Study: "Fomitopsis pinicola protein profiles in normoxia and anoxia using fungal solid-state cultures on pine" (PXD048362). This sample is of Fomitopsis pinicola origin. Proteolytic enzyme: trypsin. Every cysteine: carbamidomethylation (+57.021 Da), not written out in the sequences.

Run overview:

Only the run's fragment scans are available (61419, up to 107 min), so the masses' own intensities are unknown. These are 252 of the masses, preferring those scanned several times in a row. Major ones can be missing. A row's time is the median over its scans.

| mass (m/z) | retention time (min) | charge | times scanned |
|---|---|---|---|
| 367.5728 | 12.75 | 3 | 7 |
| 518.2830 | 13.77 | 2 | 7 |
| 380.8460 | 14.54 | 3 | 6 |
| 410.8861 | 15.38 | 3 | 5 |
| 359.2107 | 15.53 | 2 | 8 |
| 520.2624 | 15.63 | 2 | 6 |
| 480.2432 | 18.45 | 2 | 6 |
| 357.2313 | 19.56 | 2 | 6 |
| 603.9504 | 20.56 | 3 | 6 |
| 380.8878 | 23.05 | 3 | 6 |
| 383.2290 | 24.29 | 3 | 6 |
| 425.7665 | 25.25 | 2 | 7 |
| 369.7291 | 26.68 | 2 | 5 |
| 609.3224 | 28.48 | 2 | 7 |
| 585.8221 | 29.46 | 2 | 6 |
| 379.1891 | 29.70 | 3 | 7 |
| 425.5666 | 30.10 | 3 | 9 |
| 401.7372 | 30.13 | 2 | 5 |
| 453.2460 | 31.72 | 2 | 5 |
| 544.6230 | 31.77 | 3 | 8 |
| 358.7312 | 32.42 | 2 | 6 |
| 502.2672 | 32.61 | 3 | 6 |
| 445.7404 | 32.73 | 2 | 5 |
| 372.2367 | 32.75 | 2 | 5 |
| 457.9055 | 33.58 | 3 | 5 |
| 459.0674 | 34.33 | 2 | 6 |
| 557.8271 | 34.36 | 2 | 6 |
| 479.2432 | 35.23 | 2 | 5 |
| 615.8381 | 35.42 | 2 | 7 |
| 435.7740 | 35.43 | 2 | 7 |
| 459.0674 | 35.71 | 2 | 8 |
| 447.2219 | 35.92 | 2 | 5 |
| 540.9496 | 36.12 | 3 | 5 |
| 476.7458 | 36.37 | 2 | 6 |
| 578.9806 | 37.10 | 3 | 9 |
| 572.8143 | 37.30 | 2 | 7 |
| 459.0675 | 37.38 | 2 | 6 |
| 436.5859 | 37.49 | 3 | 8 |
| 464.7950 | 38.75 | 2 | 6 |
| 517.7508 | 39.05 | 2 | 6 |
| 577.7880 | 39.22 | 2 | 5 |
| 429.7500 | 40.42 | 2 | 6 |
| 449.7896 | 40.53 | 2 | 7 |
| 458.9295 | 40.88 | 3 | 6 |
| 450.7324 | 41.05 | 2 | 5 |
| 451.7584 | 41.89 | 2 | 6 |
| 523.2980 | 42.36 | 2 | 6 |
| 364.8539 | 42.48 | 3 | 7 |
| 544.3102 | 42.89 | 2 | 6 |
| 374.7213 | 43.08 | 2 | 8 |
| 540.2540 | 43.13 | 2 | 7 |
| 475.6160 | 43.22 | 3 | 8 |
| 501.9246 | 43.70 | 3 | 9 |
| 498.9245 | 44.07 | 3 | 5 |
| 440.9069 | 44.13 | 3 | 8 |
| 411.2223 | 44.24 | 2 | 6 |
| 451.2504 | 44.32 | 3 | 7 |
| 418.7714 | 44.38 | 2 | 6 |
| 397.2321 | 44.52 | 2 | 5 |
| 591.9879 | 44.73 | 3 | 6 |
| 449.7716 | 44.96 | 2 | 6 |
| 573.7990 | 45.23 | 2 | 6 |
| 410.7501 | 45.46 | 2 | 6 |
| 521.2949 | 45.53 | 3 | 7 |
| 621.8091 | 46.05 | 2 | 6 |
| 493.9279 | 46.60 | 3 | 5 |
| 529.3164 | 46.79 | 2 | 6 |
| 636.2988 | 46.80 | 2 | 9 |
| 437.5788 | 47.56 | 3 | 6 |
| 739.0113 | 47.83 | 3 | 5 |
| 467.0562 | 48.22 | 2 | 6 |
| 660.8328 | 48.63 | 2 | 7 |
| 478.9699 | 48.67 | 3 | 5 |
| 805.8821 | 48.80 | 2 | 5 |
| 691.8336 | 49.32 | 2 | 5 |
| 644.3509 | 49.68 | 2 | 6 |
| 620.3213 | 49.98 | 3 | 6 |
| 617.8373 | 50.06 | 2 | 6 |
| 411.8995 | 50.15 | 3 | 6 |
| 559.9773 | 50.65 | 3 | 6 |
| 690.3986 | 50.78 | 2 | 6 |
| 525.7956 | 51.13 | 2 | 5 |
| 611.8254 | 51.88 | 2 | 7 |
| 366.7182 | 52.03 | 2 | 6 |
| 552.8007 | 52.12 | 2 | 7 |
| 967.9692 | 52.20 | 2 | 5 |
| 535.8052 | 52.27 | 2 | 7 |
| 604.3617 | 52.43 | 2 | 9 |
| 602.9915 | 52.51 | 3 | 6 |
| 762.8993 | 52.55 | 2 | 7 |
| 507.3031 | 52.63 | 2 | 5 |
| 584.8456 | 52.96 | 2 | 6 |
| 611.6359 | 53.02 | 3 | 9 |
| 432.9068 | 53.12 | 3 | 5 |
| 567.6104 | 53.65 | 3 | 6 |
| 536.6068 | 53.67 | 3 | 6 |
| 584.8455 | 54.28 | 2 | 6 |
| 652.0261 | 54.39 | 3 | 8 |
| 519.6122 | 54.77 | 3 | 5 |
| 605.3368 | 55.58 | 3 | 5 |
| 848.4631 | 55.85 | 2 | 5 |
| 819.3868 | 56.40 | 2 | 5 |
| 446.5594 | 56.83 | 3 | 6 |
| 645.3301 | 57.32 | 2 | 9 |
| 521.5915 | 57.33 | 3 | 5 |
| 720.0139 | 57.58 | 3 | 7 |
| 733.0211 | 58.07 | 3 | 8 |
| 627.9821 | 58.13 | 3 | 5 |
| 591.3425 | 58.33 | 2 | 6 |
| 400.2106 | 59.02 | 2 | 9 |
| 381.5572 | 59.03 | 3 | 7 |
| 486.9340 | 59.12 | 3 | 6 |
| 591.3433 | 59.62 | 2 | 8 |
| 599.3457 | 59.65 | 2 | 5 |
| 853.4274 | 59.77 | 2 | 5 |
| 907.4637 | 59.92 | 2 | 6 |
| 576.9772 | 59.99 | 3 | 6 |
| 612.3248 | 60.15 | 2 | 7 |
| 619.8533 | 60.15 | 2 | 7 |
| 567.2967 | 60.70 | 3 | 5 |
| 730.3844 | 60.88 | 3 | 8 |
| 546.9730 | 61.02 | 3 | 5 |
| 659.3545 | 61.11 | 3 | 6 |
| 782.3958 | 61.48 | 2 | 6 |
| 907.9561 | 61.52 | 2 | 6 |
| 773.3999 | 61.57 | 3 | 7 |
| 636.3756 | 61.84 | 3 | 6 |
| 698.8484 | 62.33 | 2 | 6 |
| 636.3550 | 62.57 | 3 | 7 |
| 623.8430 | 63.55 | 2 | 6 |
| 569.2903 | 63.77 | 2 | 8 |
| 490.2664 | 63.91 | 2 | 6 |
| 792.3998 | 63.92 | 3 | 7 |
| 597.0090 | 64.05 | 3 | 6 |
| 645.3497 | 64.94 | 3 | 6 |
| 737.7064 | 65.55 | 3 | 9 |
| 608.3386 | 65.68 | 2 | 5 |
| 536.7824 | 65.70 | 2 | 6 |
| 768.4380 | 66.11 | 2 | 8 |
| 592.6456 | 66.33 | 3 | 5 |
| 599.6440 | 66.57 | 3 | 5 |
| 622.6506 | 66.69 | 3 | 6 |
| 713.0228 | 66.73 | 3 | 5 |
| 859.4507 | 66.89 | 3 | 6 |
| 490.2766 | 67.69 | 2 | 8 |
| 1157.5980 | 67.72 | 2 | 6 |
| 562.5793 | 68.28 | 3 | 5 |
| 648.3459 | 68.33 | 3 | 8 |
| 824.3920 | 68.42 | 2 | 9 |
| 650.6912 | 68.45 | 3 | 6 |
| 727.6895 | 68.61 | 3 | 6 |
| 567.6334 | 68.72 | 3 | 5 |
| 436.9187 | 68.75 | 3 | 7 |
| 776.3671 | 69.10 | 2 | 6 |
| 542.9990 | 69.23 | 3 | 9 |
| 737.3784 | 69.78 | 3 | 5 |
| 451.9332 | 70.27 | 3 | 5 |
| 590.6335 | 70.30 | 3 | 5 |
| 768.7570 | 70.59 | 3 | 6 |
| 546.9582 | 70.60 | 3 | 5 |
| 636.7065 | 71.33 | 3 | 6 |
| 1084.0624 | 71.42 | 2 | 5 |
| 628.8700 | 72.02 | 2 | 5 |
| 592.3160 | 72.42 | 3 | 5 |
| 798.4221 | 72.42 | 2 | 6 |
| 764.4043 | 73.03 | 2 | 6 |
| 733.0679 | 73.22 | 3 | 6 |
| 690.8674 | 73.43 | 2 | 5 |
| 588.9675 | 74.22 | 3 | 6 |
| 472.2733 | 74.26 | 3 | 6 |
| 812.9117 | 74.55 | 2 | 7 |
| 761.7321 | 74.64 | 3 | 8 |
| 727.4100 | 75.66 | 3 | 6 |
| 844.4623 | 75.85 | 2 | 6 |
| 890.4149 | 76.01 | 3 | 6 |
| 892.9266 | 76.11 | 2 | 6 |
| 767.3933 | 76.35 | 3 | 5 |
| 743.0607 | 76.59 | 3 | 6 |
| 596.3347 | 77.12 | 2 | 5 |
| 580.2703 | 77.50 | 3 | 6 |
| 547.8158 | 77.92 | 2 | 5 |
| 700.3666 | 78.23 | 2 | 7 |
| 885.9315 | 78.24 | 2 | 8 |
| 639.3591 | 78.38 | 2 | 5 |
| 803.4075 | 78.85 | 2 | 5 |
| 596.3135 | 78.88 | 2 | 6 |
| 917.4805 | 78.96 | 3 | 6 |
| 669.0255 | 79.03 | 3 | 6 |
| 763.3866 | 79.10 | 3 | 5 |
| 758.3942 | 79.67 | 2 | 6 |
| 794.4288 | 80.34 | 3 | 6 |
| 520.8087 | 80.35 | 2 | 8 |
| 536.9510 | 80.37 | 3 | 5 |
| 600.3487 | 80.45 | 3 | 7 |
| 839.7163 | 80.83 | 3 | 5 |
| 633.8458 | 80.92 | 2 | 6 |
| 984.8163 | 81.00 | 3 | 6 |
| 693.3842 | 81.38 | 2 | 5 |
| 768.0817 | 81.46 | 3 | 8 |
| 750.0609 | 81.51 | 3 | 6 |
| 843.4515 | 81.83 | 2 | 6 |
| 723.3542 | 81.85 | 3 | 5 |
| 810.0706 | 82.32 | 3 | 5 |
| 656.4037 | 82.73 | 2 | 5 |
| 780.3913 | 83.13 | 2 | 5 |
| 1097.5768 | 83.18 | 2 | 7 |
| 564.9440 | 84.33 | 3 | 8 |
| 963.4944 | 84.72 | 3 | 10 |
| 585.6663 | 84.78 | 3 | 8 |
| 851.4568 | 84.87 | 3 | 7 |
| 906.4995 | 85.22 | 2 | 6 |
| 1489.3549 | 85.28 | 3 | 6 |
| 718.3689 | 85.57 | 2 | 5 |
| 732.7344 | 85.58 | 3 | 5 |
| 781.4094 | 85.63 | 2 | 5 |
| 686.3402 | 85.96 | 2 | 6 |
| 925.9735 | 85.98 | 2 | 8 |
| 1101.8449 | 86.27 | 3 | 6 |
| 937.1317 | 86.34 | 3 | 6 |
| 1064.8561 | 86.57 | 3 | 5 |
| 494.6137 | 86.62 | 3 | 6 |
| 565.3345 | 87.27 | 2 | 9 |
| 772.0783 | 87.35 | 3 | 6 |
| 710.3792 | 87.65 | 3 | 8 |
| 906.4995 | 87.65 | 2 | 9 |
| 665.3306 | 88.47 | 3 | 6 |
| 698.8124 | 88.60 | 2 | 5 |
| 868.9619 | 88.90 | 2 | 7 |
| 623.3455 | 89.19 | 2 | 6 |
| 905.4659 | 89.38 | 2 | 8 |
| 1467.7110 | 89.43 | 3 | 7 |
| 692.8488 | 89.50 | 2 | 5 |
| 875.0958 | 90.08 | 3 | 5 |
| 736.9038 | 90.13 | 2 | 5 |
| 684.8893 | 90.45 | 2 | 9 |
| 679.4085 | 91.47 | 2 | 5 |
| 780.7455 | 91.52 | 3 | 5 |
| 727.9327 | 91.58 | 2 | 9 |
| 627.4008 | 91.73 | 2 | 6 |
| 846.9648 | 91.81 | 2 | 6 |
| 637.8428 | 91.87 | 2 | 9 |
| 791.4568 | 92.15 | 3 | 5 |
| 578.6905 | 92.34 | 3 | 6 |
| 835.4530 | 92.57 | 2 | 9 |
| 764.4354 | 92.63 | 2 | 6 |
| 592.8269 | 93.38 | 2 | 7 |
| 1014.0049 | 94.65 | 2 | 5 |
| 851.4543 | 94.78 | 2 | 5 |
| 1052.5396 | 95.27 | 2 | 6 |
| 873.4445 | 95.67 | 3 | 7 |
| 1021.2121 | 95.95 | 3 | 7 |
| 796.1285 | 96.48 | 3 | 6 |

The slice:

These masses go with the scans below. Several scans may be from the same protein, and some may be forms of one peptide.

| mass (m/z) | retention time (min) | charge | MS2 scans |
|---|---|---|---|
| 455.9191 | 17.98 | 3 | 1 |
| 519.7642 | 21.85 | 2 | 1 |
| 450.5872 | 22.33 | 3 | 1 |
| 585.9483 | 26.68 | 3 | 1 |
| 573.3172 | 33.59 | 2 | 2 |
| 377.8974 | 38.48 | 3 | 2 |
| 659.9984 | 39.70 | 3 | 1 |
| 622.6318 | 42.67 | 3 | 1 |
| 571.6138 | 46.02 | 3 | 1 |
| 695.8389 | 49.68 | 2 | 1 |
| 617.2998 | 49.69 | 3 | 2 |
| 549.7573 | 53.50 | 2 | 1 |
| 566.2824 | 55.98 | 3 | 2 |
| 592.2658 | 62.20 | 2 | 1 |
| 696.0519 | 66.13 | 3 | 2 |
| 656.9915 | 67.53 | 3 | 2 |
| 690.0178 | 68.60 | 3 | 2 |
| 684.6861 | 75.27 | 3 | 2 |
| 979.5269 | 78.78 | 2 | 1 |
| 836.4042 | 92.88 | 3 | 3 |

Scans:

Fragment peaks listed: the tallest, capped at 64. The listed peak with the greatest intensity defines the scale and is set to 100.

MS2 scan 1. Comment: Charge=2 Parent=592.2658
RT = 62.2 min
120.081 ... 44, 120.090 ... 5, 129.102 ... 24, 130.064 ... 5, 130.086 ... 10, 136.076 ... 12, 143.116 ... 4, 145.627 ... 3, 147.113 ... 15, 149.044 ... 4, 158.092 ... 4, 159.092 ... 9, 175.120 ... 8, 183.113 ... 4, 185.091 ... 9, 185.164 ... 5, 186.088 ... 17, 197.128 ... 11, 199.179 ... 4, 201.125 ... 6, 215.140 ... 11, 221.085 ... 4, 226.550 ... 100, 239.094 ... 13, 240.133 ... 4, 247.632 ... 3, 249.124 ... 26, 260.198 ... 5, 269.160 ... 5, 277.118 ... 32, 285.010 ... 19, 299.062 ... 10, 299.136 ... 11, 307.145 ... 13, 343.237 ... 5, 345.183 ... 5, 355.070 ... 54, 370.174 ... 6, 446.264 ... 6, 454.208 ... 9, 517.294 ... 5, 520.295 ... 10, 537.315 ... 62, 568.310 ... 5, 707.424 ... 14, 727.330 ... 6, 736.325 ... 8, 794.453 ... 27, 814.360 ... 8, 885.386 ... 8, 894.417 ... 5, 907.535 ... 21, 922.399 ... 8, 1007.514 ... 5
Best hit: [Acetyl]-AANASCIFCK
Confidence: 0.99
Fragment assignments:
- immonium F, 120.081
- y1-H2O, 129.102
- y1, 147.113
- y2, 307.145
- b3, 299.136
- y1-NH3, 130.086
- b2, 185.091
- y3, 454.208
- y7, 885.386
- y6, 814.360
- b4, 370.174
- y5, 727.330

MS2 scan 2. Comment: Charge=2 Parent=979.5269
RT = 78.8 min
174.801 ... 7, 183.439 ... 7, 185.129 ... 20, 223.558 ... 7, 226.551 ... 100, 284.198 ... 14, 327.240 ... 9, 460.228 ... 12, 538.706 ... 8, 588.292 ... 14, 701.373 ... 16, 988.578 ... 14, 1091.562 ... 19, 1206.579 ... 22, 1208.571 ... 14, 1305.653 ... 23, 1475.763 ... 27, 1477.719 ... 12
Best hit: IAVAQGLVDYNILQNNGR
Confidence: 0.99
Fragment assignments:
- y13, 1475.763
- y11, 1305.653
- y10, 1206.579
- b2, 185.129
- y9, 1091.562
- y6, 701.373
- b3, 284.198
- y5, 588.292
- y4, 460.228

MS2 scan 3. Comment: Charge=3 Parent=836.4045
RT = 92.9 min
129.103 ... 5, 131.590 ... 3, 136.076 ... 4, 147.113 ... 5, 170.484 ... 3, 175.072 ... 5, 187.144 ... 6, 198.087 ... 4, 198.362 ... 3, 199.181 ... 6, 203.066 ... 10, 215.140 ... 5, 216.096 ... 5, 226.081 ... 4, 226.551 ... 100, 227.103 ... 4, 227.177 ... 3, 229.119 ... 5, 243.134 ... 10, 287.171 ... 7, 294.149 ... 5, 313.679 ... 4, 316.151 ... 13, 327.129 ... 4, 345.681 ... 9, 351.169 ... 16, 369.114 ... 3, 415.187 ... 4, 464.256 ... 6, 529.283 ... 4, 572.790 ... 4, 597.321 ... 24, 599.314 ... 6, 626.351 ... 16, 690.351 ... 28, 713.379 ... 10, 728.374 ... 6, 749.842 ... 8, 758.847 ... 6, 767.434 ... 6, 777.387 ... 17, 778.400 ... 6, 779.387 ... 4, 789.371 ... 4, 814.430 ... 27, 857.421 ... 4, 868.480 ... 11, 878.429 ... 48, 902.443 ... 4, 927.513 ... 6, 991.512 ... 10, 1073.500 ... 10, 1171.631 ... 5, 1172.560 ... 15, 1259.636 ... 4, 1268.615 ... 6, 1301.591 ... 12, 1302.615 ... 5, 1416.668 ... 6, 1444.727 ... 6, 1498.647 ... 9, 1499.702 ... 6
Best hit: SDLESYIHQVENTITSPEIGM[Oxidation]K
Confidence: 0.99
Fragment assignments:
- y8, 878.429
- y6, 690.351
- y8-CH4SO, 814.430
- y7, 777.387
- y3, 351.169
- y6-CH4SO, 626.351
- b10, 1172.560
- b3, 316.151
- b11, 1301.591
- b2, 203.066
- y9, 991.512
- y7-CH4SO, 713.379
- b9, 1073.500
- y6++, 345.681
- b13-H2O++, 749.842
- y3-CH4SO, 287.171
- y4, 464.256
- y9-CH4SO, 927.513
- b13++, 758.847
- y1-H2O, 129.103
- y2, 294.149
- a2, 175.072
- y1, 147.113
- y6-CH4SO++, 313.679
- immonium Y, 136.076

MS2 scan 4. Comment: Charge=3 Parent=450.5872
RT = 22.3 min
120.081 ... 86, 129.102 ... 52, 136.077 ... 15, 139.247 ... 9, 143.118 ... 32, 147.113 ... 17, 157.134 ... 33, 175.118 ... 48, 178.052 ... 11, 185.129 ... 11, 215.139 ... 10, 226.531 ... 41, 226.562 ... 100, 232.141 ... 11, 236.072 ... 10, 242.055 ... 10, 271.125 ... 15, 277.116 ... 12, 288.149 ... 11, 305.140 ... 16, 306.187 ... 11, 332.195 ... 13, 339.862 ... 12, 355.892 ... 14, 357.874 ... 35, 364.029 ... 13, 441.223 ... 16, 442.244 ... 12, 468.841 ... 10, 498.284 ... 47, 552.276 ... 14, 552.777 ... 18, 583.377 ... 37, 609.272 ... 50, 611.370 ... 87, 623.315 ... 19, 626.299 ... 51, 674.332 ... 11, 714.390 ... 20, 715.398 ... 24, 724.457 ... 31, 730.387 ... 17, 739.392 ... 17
Best hit: MRPILLQGHER
Confidence: 0.99
Fragment assignments:
- b5, 611.370
- y5, 626.299
- y5-NH3, 609.272
- y1, 175.118
- b4, 498.284
- a5, 583.377
- b6, 724.457
- y6, 739.392
- y3, 441.223
- y5-NH3++, 305.140
- b2-NH3, 271.125
- b5++, 306.187
- b2, 288.149

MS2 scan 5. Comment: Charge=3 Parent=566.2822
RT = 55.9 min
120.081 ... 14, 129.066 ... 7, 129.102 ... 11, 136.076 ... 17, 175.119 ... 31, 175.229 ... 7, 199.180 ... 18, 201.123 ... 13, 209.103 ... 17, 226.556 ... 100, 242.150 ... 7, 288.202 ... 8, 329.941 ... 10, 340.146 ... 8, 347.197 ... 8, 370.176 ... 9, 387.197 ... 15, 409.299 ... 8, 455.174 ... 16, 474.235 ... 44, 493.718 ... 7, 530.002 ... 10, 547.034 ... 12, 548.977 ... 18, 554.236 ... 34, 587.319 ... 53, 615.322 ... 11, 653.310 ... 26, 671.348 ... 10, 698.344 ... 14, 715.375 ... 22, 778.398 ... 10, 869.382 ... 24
Best hit: AHMDVVTDLQLSPDR
Confidence: 0.99
Fragment assignments:
- y5, 587.319
- y4, 474.235
- b5, 554.236
- y1, 175.119
- b6, 653.310
- b8, 869.382
- y6, 715.375
- b2, 209.103
- b4, 455.174
- y3, 387.197
- y6-NH3, 698.344
- internal-VT, 201.123
- y3-NH3, 370.176
- b3, 340.146
- internal-LQ, 242.150

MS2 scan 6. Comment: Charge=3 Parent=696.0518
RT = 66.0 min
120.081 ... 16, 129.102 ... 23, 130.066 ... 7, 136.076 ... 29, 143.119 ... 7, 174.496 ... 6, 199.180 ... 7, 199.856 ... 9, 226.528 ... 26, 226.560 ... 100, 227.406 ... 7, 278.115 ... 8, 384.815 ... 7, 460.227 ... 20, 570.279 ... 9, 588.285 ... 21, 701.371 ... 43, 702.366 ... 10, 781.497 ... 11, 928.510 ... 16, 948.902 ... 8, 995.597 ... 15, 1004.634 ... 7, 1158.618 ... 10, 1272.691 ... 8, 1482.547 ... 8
Against scan 2, this peptide measures about 128.09 Da heavier. Shared peaks include scan 2's y4, y5 and y6.
Best hit: KIAVAQGLVDYNILQNNGR
Confidence: 0.90
Fragment assignments:
- y6, 701.371
- immonium Y, 136.076
- y5, 588.285
- y4, 460.227
- y8, 928.510
- b10, 995.597
- b8, 781.497
- b12, 1272.691

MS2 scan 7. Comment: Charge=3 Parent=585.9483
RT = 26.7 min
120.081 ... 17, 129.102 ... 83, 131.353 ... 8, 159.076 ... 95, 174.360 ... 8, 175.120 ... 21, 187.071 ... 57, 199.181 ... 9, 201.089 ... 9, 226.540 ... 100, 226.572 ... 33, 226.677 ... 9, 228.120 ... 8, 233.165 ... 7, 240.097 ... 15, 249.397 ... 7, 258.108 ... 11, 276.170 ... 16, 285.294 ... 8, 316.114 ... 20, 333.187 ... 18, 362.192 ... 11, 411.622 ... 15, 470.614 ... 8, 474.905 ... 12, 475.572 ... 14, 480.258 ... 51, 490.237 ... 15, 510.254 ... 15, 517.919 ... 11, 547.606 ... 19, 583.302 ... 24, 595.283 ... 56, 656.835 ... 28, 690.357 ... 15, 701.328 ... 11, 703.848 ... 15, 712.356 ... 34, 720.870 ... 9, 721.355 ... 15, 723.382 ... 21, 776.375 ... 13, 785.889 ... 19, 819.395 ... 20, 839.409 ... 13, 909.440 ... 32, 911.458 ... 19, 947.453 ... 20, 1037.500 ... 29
Best hit: DAEQFKQADKDFSAR
Confidence: 0.99
Fragment assignments:
- a2, 159.076
- b2, 187.071
- y5, 595.283
- y4, 480.258
- y12-NH3++, 712.356
- y8, 909.440
- y9, 1037.500
- y11++, 656.835
- y10++, 583.302
- y1, 175.120
- y6, 723.382
- b3, 316.114
- y14+++, 547.606
- y3, 333.187
- immonium F, 120.081
- internal-FK, 276.170
- y9-H2O++, 510.254
- internal-EQ-H2O, 240.097
- y13-H2O++, 776.375
- y6++, 362.192
- b6-H2O, 701.328
- internal-EQ, 258.108
- internal-AE, 201.089
- y12++, 720.870

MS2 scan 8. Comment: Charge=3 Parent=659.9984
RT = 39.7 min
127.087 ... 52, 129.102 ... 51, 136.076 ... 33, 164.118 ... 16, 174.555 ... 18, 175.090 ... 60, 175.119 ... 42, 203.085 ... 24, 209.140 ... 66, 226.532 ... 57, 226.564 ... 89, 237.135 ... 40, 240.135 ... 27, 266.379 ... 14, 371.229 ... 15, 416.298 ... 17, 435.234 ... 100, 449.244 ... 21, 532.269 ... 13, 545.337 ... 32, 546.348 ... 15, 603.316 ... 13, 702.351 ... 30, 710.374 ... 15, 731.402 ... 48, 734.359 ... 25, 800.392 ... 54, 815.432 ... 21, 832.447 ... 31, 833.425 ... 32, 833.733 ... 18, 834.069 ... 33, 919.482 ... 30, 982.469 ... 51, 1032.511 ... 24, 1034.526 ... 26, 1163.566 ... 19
Best hit: AMEKLEIEDSTADELRK
Confidence: 0.99
Fragment assignments:
- a2, 175.090
- y1-H2O, 129.102
- y6, 731.402
- y4, 545.337
- y7, 832.447
- y8, 919.482
- b6, 702.351
- y9, 1034.526
- b2, 203.085
- b7, 815.432
- y10, 1163.566
- y3, 416.298
- internal-EKL, 371.229

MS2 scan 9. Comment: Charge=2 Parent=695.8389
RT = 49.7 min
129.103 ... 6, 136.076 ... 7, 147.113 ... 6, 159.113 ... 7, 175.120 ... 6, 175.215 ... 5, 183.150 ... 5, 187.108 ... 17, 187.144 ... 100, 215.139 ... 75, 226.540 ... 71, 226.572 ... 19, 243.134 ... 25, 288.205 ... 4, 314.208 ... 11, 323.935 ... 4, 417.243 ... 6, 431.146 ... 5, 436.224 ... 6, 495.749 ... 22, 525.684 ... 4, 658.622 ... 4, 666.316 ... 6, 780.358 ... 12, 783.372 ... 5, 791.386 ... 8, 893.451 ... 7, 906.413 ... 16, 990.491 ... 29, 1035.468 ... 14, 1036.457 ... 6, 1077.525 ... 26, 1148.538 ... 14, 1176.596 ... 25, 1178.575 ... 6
Best hit: LEIEDSTADELR
Confidence: 0.99
Fragment assignments:
- a2, 215.139
- b2, 243.134
- y8, 906.413
- y10, 1148.538
- y9, 1035.468
- y7, 791.386
- y1, 175.120
- y3, 417.243
- y2, 288.205
Apparently also in the isolation window: TIVSPLNTESAMK (2+), giving y1 147.113, b3 314.208, y4 436.224, y6 666.316, y7 780.358, y9 990.491, y10 1077.525, y11 1176.596

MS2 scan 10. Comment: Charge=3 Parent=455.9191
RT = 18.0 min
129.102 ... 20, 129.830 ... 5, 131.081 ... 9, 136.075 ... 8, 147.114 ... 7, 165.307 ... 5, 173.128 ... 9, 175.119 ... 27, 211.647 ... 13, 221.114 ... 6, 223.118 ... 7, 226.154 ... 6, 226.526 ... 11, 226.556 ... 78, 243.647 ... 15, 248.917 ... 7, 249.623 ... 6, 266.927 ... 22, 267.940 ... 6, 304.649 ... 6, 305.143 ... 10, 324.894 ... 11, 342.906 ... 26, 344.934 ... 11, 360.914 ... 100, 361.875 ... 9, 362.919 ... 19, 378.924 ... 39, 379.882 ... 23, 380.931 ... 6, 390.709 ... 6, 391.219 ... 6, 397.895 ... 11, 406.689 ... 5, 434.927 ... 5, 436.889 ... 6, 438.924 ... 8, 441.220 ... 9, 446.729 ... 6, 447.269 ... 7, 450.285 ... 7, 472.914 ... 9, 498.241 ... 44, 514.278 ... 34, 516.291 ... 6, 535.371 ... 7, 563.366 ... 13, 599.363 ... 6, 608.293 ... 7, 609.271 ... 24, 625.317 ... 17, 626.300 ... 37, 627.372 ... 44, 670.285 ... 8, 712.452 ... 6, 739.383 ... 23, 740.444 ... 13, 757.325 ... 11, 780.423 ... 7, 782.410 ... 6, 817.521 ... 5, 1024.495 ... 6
Compared with scan 4, the neutral mass is about 16.00 Da heavier. The peaks in common include that scan's y1, y3, y5 and y6. Shifted by that mass: scan 4's b4 to 514.278, b5 to 627.372, b6 to 740.444.
Best hit: M[Oxidation]RPILLQGHER
Confidence: 0.99
Fragment assignments:
- b5, 627.372
- y4, 498.241
- y5, 626.300
- b4, 514.278
- y1, 175.119
- y5-NH3, 609.271
- y6, 739.383
- b6, 740.444
- b5-CH4SO, 563.366
- y5-NH3++, 305.143
- y3, 441.220
- b4-CH4SO, 450.285
- y5-H2O, 608.293
- a6, 712.452
- y3++, 221.114
- y4++, 249.623
- y5-H2O++, 304.649

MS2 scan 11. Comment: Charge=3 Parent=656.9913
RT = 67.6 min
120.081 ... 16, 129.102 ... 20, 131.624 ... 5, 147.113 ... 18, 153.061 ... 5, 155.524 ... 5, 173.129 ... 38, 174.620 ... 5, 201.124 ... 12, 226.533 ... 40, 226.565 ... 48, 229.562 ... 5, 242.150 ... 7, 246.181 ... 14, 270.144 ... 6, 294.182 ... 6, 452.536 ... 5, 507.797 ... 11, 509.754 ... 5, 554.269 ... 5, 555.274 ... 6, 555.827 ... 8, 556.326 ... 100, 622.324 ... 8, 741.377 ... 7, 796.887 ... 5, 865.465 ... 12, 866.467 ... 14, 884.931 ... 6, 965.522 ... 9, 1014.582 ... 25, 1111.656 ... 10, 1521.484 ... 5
Best hit: LSSAEIEQM[Oxidation]VKDAEQFK
Confidence: 0.90
Fragment assignments:
- a2, 173.129
- y1-H2O, 129.102
- y1, 147.113
- immonium F, 120.081
- b2, 201.124
- y5, 622.324
- y12++, 741.377
- y15++, 884.931
- b3-H2O, 270.144
- y2, 294.182
- y13-H2O++, 796.887

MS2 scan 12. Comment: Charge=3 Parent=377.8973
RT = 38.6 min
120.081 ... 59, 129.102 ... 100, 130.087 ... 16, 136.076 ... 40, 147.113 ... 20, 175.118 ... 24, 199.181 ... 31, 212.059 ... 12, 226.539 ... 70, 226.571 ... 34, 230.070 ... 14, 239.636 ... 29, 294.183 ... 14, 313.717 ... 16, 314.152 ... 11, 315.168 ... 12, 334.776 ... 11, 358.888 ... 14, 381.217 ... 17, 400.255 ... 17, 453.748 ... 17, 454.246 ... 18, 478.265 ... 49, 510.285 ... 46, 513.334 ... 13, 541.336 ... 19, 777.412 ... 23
Best hit: IIKGEIPSFK
Confidence: 0.99
Fragment assignments:
- y1-H2O, 129.102
- immonium F, 120.081
- y4, 478.265
- a2, 199.181
- y4++, 239.636
- y7, 777.412
- y1, 147.113
- b5, 541.336
- y3, 381.217
- y1-NH3, 130.087
- y2, 294.183
- internal-KGE, 315.168

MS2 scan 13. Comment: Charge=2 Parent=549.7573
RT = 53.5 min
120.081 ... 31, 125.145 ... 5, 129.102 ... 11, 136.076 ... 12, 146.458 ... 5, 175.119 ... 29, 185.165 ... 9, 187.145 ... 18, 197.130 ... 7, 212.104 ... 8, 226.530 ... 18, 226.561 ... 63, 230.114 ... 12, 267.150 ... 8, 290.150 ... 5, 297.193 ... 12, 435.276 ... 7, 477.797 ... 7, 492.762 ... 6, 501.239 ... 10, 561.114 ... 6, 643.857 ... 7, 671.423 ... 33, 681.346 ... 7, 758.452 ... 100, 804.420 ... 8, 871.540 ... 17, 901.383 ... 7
Best hit: no peptide assigned

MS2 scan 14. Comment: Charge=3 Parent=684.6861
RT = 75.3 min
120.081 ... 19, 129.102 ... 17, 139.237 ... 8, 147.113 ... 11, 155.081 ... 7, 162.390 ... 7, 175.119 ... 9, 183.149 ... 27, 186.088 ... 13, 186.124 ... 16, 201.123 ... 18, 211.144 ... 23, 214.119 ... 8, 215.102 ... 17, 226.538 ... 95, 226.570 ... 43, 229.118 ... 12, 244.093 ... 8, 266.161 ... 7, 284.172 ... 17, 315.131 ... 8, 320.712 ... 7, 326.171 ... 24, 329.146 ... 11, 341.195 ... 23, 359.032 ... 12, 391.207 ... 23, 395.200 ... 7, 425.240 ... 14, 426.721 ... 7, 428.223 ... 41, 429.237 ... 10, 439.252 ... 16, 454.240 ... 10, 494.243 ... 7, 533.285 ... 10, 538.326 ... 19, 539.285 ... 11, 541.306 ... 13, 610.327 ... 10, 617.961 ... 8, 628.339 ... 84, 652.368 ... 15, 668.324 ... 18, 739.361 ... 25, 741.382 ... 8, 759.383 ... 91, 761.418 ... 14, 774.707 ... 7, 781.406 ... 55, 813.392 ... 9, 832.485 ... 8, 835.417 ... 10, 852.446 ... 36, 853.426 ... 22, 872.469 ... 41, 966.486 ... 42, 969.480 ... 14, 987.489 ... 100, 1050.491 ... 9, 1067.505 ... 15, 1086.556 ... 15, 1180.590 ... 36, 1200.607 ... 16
Best hit: IPIDVNEANVDLMSLSGHK
Confidence: 0.80
Other possibilities: PIIDVNEANVDLMSLSGHK (0.15)
Fragment assignments (best match):
- y9, 987.489
- y7, 759.383
- y6, 628.339
- b7, 781.406
- b9, 966.486
- y8, 872.469
- y4, 428.223
- b8, 852.446
- b11, 1180.590
- a2, 183.149
- internal-PID, 326.171
- y3, 341.195
- b2, 211.144
- b5, 538.326
- internal-SL, 201.123
- internal-PIDVNE, 668.324
- internal-DV, 215.102
- y1-H2O, 129.102
- y2, 284.172
- y11, 1200.607
- b4, 439.252
- internal-VN-CO, 186.124
- y10, 1086.556
- b6, 652.368
- internal-PIDV, 425.240
- y9-H2O, 969.480
- internal-AN, 186.088
- y5, 541.306
- internal-ID, 229.118
- y1, 147.113
- internal-DVN, 329.146
- internal-PIDVN, 539.285
- b8-NH3, 835.417
- y6-H2O, 610.327
- internal-NE, 244.093
- y7-H2O, 741.382
- internal-NEA, 315.131
- internal-VN, 214.119
- y2-H2O, 266.161
- y9++, 494.243

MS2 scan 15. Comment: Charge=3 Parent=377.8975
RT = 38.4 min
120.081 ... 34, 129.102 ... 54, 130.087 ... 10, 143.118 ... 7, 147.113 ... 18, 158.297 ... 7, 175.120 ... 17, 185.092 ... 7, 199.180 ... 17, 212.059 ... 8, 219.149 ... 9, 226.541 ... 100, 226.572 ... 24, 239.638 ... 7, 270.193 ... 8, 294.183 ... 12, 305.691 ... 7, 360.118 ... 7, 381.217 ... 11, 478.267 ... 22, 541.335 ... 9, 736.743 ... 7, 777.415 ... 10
Same precursor as scan 12 and at about the same time. Shared peaks include that scan's b5, y1, y2, y3, y4, y4++ and y7.
Best hit: IIKGEIPSFK
Confidence: 0.99
Fragment assignments:
- y1-H2O, 129.102
- immonium F, 120.081
- y4, 478.267
- y1, 147.113
- a2, 199.180
- y2, 294.183
- y3, 381.217
- y1-NH3, 130.087
- y7, 777.415
- b5, 541.335
- y4++, 239.638

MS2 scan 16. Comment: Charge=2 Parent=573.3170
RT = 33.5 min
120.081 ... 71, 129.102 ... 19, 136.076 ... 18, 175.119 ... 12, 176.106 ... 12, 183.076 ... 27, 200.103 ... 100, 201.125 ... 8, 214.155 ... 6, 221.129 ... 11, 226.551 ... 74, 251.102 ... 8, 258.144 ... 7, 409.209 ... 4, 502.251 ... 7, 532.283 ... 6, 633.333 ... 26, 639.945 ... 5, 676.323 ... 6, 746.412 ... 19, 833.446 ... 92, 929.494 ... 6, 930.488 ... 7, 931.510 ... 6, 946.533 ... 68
Best hit: AQISITNSVGR
Confidence: 0.99
Fragment assignments:
- b2, 200.103
- y8, 833.446
- y9, 946.533
- b2-NH3, 183.076
- y6, 633.333
- y7, 746.412
- y1, 175.119
- internal-IS, 201.125
- y9-NH3, 929.494
- y5, 532.283

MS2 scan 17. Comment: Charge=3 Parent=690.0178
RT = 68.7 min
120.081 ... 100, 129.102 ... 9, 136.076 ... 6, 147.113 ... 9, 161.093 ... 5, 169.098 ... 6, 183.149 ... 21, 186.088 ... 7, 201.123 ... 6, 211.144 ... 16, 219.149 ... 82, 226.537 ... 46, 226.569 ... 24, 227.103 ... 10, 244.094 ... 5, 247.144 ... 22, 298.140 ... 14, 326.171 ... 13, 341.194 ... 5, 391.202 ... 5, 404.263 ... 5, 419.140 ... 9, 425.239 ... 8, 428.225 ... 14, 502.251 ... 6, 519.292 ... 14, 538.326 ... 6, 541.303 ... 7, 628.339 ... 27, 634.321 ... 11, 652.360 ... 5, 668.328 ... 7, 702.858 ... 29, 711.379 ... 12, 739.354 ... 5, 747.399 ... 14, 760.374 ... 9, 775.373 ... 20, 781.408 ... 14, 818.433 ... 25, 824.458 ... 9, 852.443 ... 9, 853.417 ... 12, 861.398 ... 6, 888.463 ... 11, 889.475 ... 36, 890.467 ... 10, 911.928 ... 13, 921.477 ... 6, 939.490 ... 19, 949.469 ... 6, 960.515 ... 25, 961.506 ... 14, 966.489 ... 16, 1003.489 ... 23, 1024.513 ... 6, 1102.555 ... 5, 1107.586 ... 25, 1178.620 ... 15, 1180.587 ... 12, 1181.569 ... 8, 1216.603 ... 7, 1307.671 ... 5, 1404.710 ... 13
Best hit: IPIDVNEANVDLM[Oxidation]SLSGHK
Confidence: 0.98
Fragment assignments:
- y6, 628.339
- y9, 1003.489
- a2, 183.149
- y7, 775.373
- y9-CH4SO, 939.490
- b2, 211.144
- b9, 966.489
- y4, 428.225
- b7, 781.408
- internal-PID, 326.171
- y7-CH4SO, 711.379
- b11, 1180.587
- y8, 888.463
- b8, 852.443
- y1, 147.113
- y1-H2O, 129.102
- y8-CH4SO, 824.458
- internal-PIDV, 425.239
- y5, 541.303
- y11, 1216.603
- internal-PIDVNE, 668.328
- b5, 538.326
- y9++, 502.251
- b9-NH3, 949.469
- y10, 1102.555
- y3, 341.194
- b6, 652.360

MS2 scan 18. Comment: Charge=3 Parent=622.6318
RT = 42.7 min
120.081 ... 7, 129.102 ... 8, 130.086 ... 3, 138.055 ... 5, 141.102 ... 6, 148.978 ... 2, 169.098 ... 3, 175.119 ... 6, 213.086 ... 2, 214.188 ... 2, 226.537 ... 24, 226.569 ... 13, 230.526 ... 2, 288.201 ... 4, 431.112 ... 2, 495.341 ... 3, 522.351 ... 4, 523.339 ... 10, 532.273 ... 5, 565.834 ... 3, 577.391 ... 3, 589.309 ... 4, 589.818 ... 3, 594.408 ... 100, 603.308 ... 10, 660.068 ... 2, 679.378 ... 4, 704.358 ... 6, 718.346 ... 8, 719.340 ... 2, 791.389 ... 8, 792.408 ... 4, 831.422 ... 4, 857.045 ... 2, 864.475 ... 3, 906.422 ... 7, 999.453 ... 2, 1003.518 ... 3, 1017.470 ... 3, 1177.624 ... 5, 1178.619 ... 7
Relative to scan 9, this peptide measures about 475.21 Da heavier. Recurring here: scan 9's y1, y2, y7 and y8. Shifted by that mass: scan 9's b2 to 718.346 (b6 here).
Best hit: AM[Oxidation]EKLEIEDSTADELR
Confidence: 0.99
Fragment assignments:
- y5, 603.308
- y7, 791.389
- b6, 718.346
- y8, 906.422
- y1, 175.119
- y6, 704.358
- y4, 532.273
- b7, 831.422
- b5, 589.309
- y2, 288.201

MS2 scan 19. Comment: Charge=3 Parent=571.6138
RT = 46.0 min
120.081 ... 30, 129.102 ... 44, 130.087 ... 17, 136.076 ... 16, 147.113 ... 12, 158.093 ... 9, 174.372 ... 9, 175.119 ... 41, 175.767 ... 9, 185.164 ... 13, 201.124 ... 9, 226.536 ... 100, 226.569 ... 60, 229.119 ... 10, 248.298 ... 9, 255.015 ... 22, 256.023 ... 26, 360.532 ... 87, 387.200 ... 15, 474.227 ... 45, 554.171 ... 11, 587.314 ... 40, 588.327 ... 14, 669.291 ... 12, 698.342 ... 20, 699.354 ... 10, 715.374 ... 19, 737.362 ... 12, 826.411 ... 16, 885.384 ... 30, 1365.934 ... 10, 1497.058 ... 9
Compared with scan 5, this peptide measures about 15.99 Da heavier. Recurring here: that scan's y1, y3, y4, y5 and y6. Shifted by that mass: that scan's b6 to 669.291, b8 to 885.384.
Best hit: AHM[Oxidation]DVVTDLQLSPDR
Confidence: 0.99
Fragment assignments:
- y4, 474.227
- y1, 175.119
- y5, 587.314
- b8, 885.384
- y6-NH3, 698.342
- y6, 715.374
- y3, 387.200
- b6, 669.291
- y1-NH3, 158.093

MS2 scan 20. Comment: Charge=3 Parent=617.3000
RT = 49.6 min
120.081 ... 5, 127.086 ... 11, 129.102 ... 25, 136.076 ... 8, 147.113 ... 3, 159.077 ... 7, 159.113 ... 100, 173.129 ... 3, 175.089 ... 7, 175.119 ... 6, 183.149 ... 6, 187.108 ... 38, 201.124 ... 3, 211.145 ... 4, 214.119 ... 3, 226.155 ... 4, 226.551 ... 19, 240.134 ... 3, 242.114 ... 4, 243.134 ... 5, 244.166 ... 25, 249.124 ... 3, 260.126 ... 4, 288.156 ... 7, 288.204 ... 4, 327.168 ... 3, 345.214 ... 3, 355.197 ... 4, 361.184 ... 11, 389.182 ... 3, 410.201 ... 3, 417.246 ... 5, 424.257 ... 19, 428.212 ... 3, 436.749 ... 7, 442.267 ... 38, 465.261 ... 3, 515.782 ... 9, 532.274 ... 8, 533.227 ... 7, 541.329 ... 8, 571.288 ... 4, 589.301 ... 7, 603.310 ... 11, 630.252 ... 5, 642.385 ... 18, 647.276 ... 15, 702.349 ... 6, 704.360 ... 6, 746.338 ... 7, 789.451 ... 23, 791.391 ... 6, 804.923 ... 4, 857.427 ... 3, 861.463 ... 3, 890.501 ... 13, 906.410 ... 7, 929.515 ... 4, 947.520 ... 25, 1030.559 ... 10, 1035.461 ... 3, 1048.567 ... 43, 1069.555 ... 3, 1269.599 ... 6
Against scan 18, the neutral mass is about 16.00 Da lighter. Recurring here: scan 18's y1, y2, y4, y5, y6, y7 and y8. Moved by the same mass: that scan's b6 to 702.349.
Best hit: AMEKLEIEDSTADELR
Confidence: 0.90
Fragment assignments:
- y5, 603.310
- y4, 532.274
- a2, 175.089
- y8, 906.410
- b6, 702.349
- y7, 791.391
- y6, 704.360
- y1, 175.119
- y3, 417.246
- y2, 288.204
- y9, 1035.461
Apparently also in the isolation window: SVTGTFTVPTPK (2+), giving y1 147.113, b2 187.108, y2 244.166, b3 288.156, y3 345.214, y4 442.267, y6 642.385, y7 789.451, y8 890.501, y9 947.520, y10 1048.567

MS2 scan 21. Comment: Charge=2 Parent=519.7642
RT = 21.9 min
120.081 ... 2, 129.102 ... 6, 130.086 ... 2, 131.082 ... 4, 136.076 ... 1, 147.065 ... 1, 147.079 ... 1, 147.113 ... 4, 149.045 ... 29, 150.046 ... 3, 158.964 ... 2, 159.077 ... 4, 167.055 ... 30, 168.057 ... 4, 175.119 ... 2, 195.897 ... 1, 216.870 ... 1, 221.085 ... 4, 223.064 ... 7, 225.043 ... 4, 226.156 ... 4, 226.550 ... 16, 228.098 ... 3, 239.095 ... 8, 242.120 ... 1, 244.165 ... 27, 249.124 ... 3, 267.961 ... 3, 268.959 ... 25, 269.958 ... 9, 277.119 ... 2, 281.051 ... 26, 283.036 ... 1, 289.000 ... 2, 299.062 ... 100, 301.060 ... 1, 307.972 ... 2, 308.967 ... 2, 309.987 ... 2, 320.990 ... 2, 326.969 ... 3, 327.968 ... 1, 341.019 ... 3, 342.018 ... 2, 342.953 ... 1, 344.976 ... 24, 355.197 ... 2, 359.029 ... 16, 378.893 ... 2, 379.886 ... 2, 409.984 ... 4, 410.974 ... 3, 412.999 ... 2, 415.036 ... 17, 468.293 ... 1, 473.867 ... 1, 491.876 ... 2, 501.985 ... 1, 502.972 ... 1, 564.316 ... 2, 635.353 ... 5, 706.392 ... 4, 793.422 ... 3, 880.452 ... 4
Best hit: ASSVSVDAFR
Confidence: 0.90
Fragment assignments:
- y8, 880.452
- b2, 159.077
- a2, 131.082
- y7, 793.422
- b3-H2O, 228.098
- immonium F, 120.081
- y1, 175.119

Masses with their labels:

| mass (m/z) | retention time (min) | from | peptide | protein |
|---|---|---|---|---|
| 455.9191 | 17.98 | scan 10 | M[Oxidation]RPILLQGHER | TIF34 |
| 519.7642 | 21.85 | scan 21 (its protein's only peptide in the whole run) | ASSVSVDAFR | Cation/H+ exchanger transmembrane domain-containing protein (A0A165ML82) (rests on one peptide) |
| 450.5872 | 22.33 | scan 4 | MRPILLQGHER | TIF34 |
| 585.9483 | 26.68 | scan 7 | DAEQFKQADKDFSAR | non-chaperonin molecular chaperone ATPase (S8ENZ4) |
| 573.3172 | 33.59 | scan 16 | AQISITNSVGR | non-chaperonin molecular chaperone ATPase (S8ENZ4) |
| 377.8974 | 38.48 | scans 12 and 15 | IIKGEIPSFK | Adenosine 5'-monophosphoramidase HNT1 (S8FA81) |
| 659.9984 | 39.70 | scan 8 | AMEKLEIEDSTADELRK | non-chaperonin molecular chaperone ATPase (S8ENZ4) |
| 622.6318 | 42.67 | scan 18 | AM[Oxidation]EKLEIEDSTADELR | non-chaperonin molecular chaperone ATPase (S8ENZ4) |
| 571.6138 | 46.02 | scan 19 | AHM[Oxidation]DVVTDLQLSPDR | TIF34 |
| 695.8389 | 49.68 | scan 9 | LEIEDSTADELR | non-chaperonin molecular chaperone ATPase (S8ENZ4) |
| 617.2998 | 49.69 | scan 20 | AMEKLEIEDSTADELR | non-chaperonin molecular chaperone ATPase (S8ENZ4) |
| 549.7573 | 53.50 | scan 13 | not assigned | - |
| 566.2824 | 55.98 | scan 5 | AHMDVVTDLQLSPDR | TIF34 |
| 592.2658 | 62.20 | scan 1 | [Acetyl]-AANASCIFCK | Adenosine 5'-monophosphoramidase HNT1 (S8FA81) |
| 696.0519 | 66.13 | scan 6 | KIAVAQGLVDYNILQNNGR | Adenosine 5'-monophosphoramidase HNT1 (S8FA81) |
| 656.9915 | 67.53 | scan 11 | LSSAEIEQM[Oxidation]VKDAEQFK | non-chaperonin molecular chaperone ATPase (S8ENZ4) |
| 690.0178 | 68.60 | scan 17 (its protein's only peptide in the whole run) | IPIDVNEANVDLM[Oxidation]SLSGHK | cysteine desulfurase (A0A165QQU0) (rests on one peptide) |
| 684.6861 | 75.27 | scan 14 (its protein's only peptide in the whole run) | IPIDVNEANVDLMSLSGHK (uncertain) | cysteine desulfurase (A0A165QQU0), if the peptide is right (rests on one peptide) |
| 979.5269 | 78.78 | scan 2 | IAVAQGLVDYNILQNNGR | Adenosine 5'-monophosphoramidase HNT1 (S8FA81) |
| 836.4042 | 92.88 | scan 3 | SDLESYIHQVENTITSPEIGM[Oxidation]K | non-chaperonin molecular chaperone ATPase (S8ENZ4) |

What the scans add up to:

- Scans 1, 2, 6, 12 and 15: 4 peptides of Adenosine 5'-monophosphoramidase HNT1 (FOMPIDRAFT_1025729, S8FA81, Fomitopsis schrenkii). These scans cover residues 2-21 and 70-88 of its 138 residues.
- Scans 3, 7, 8, 9, 11, 16, 18 and 20: 7 peptides of non-chaperonin molecular chaperone ATPase (FOMPIDRAFT_1021055, S8ENZ4, Fomitopsis schrenkii). These scans cover residues 503-539, 544-565 and 581-597 of its 614 residues.
- Scans 4, 5, 10 and 19: 2 peptides of Eukaryotic translation initiation factor 3 subunit I (TIF34, A0A165TTV4, Daedalea quercina). These scans cover residues 1-11 and 189-203 of its 334 residues.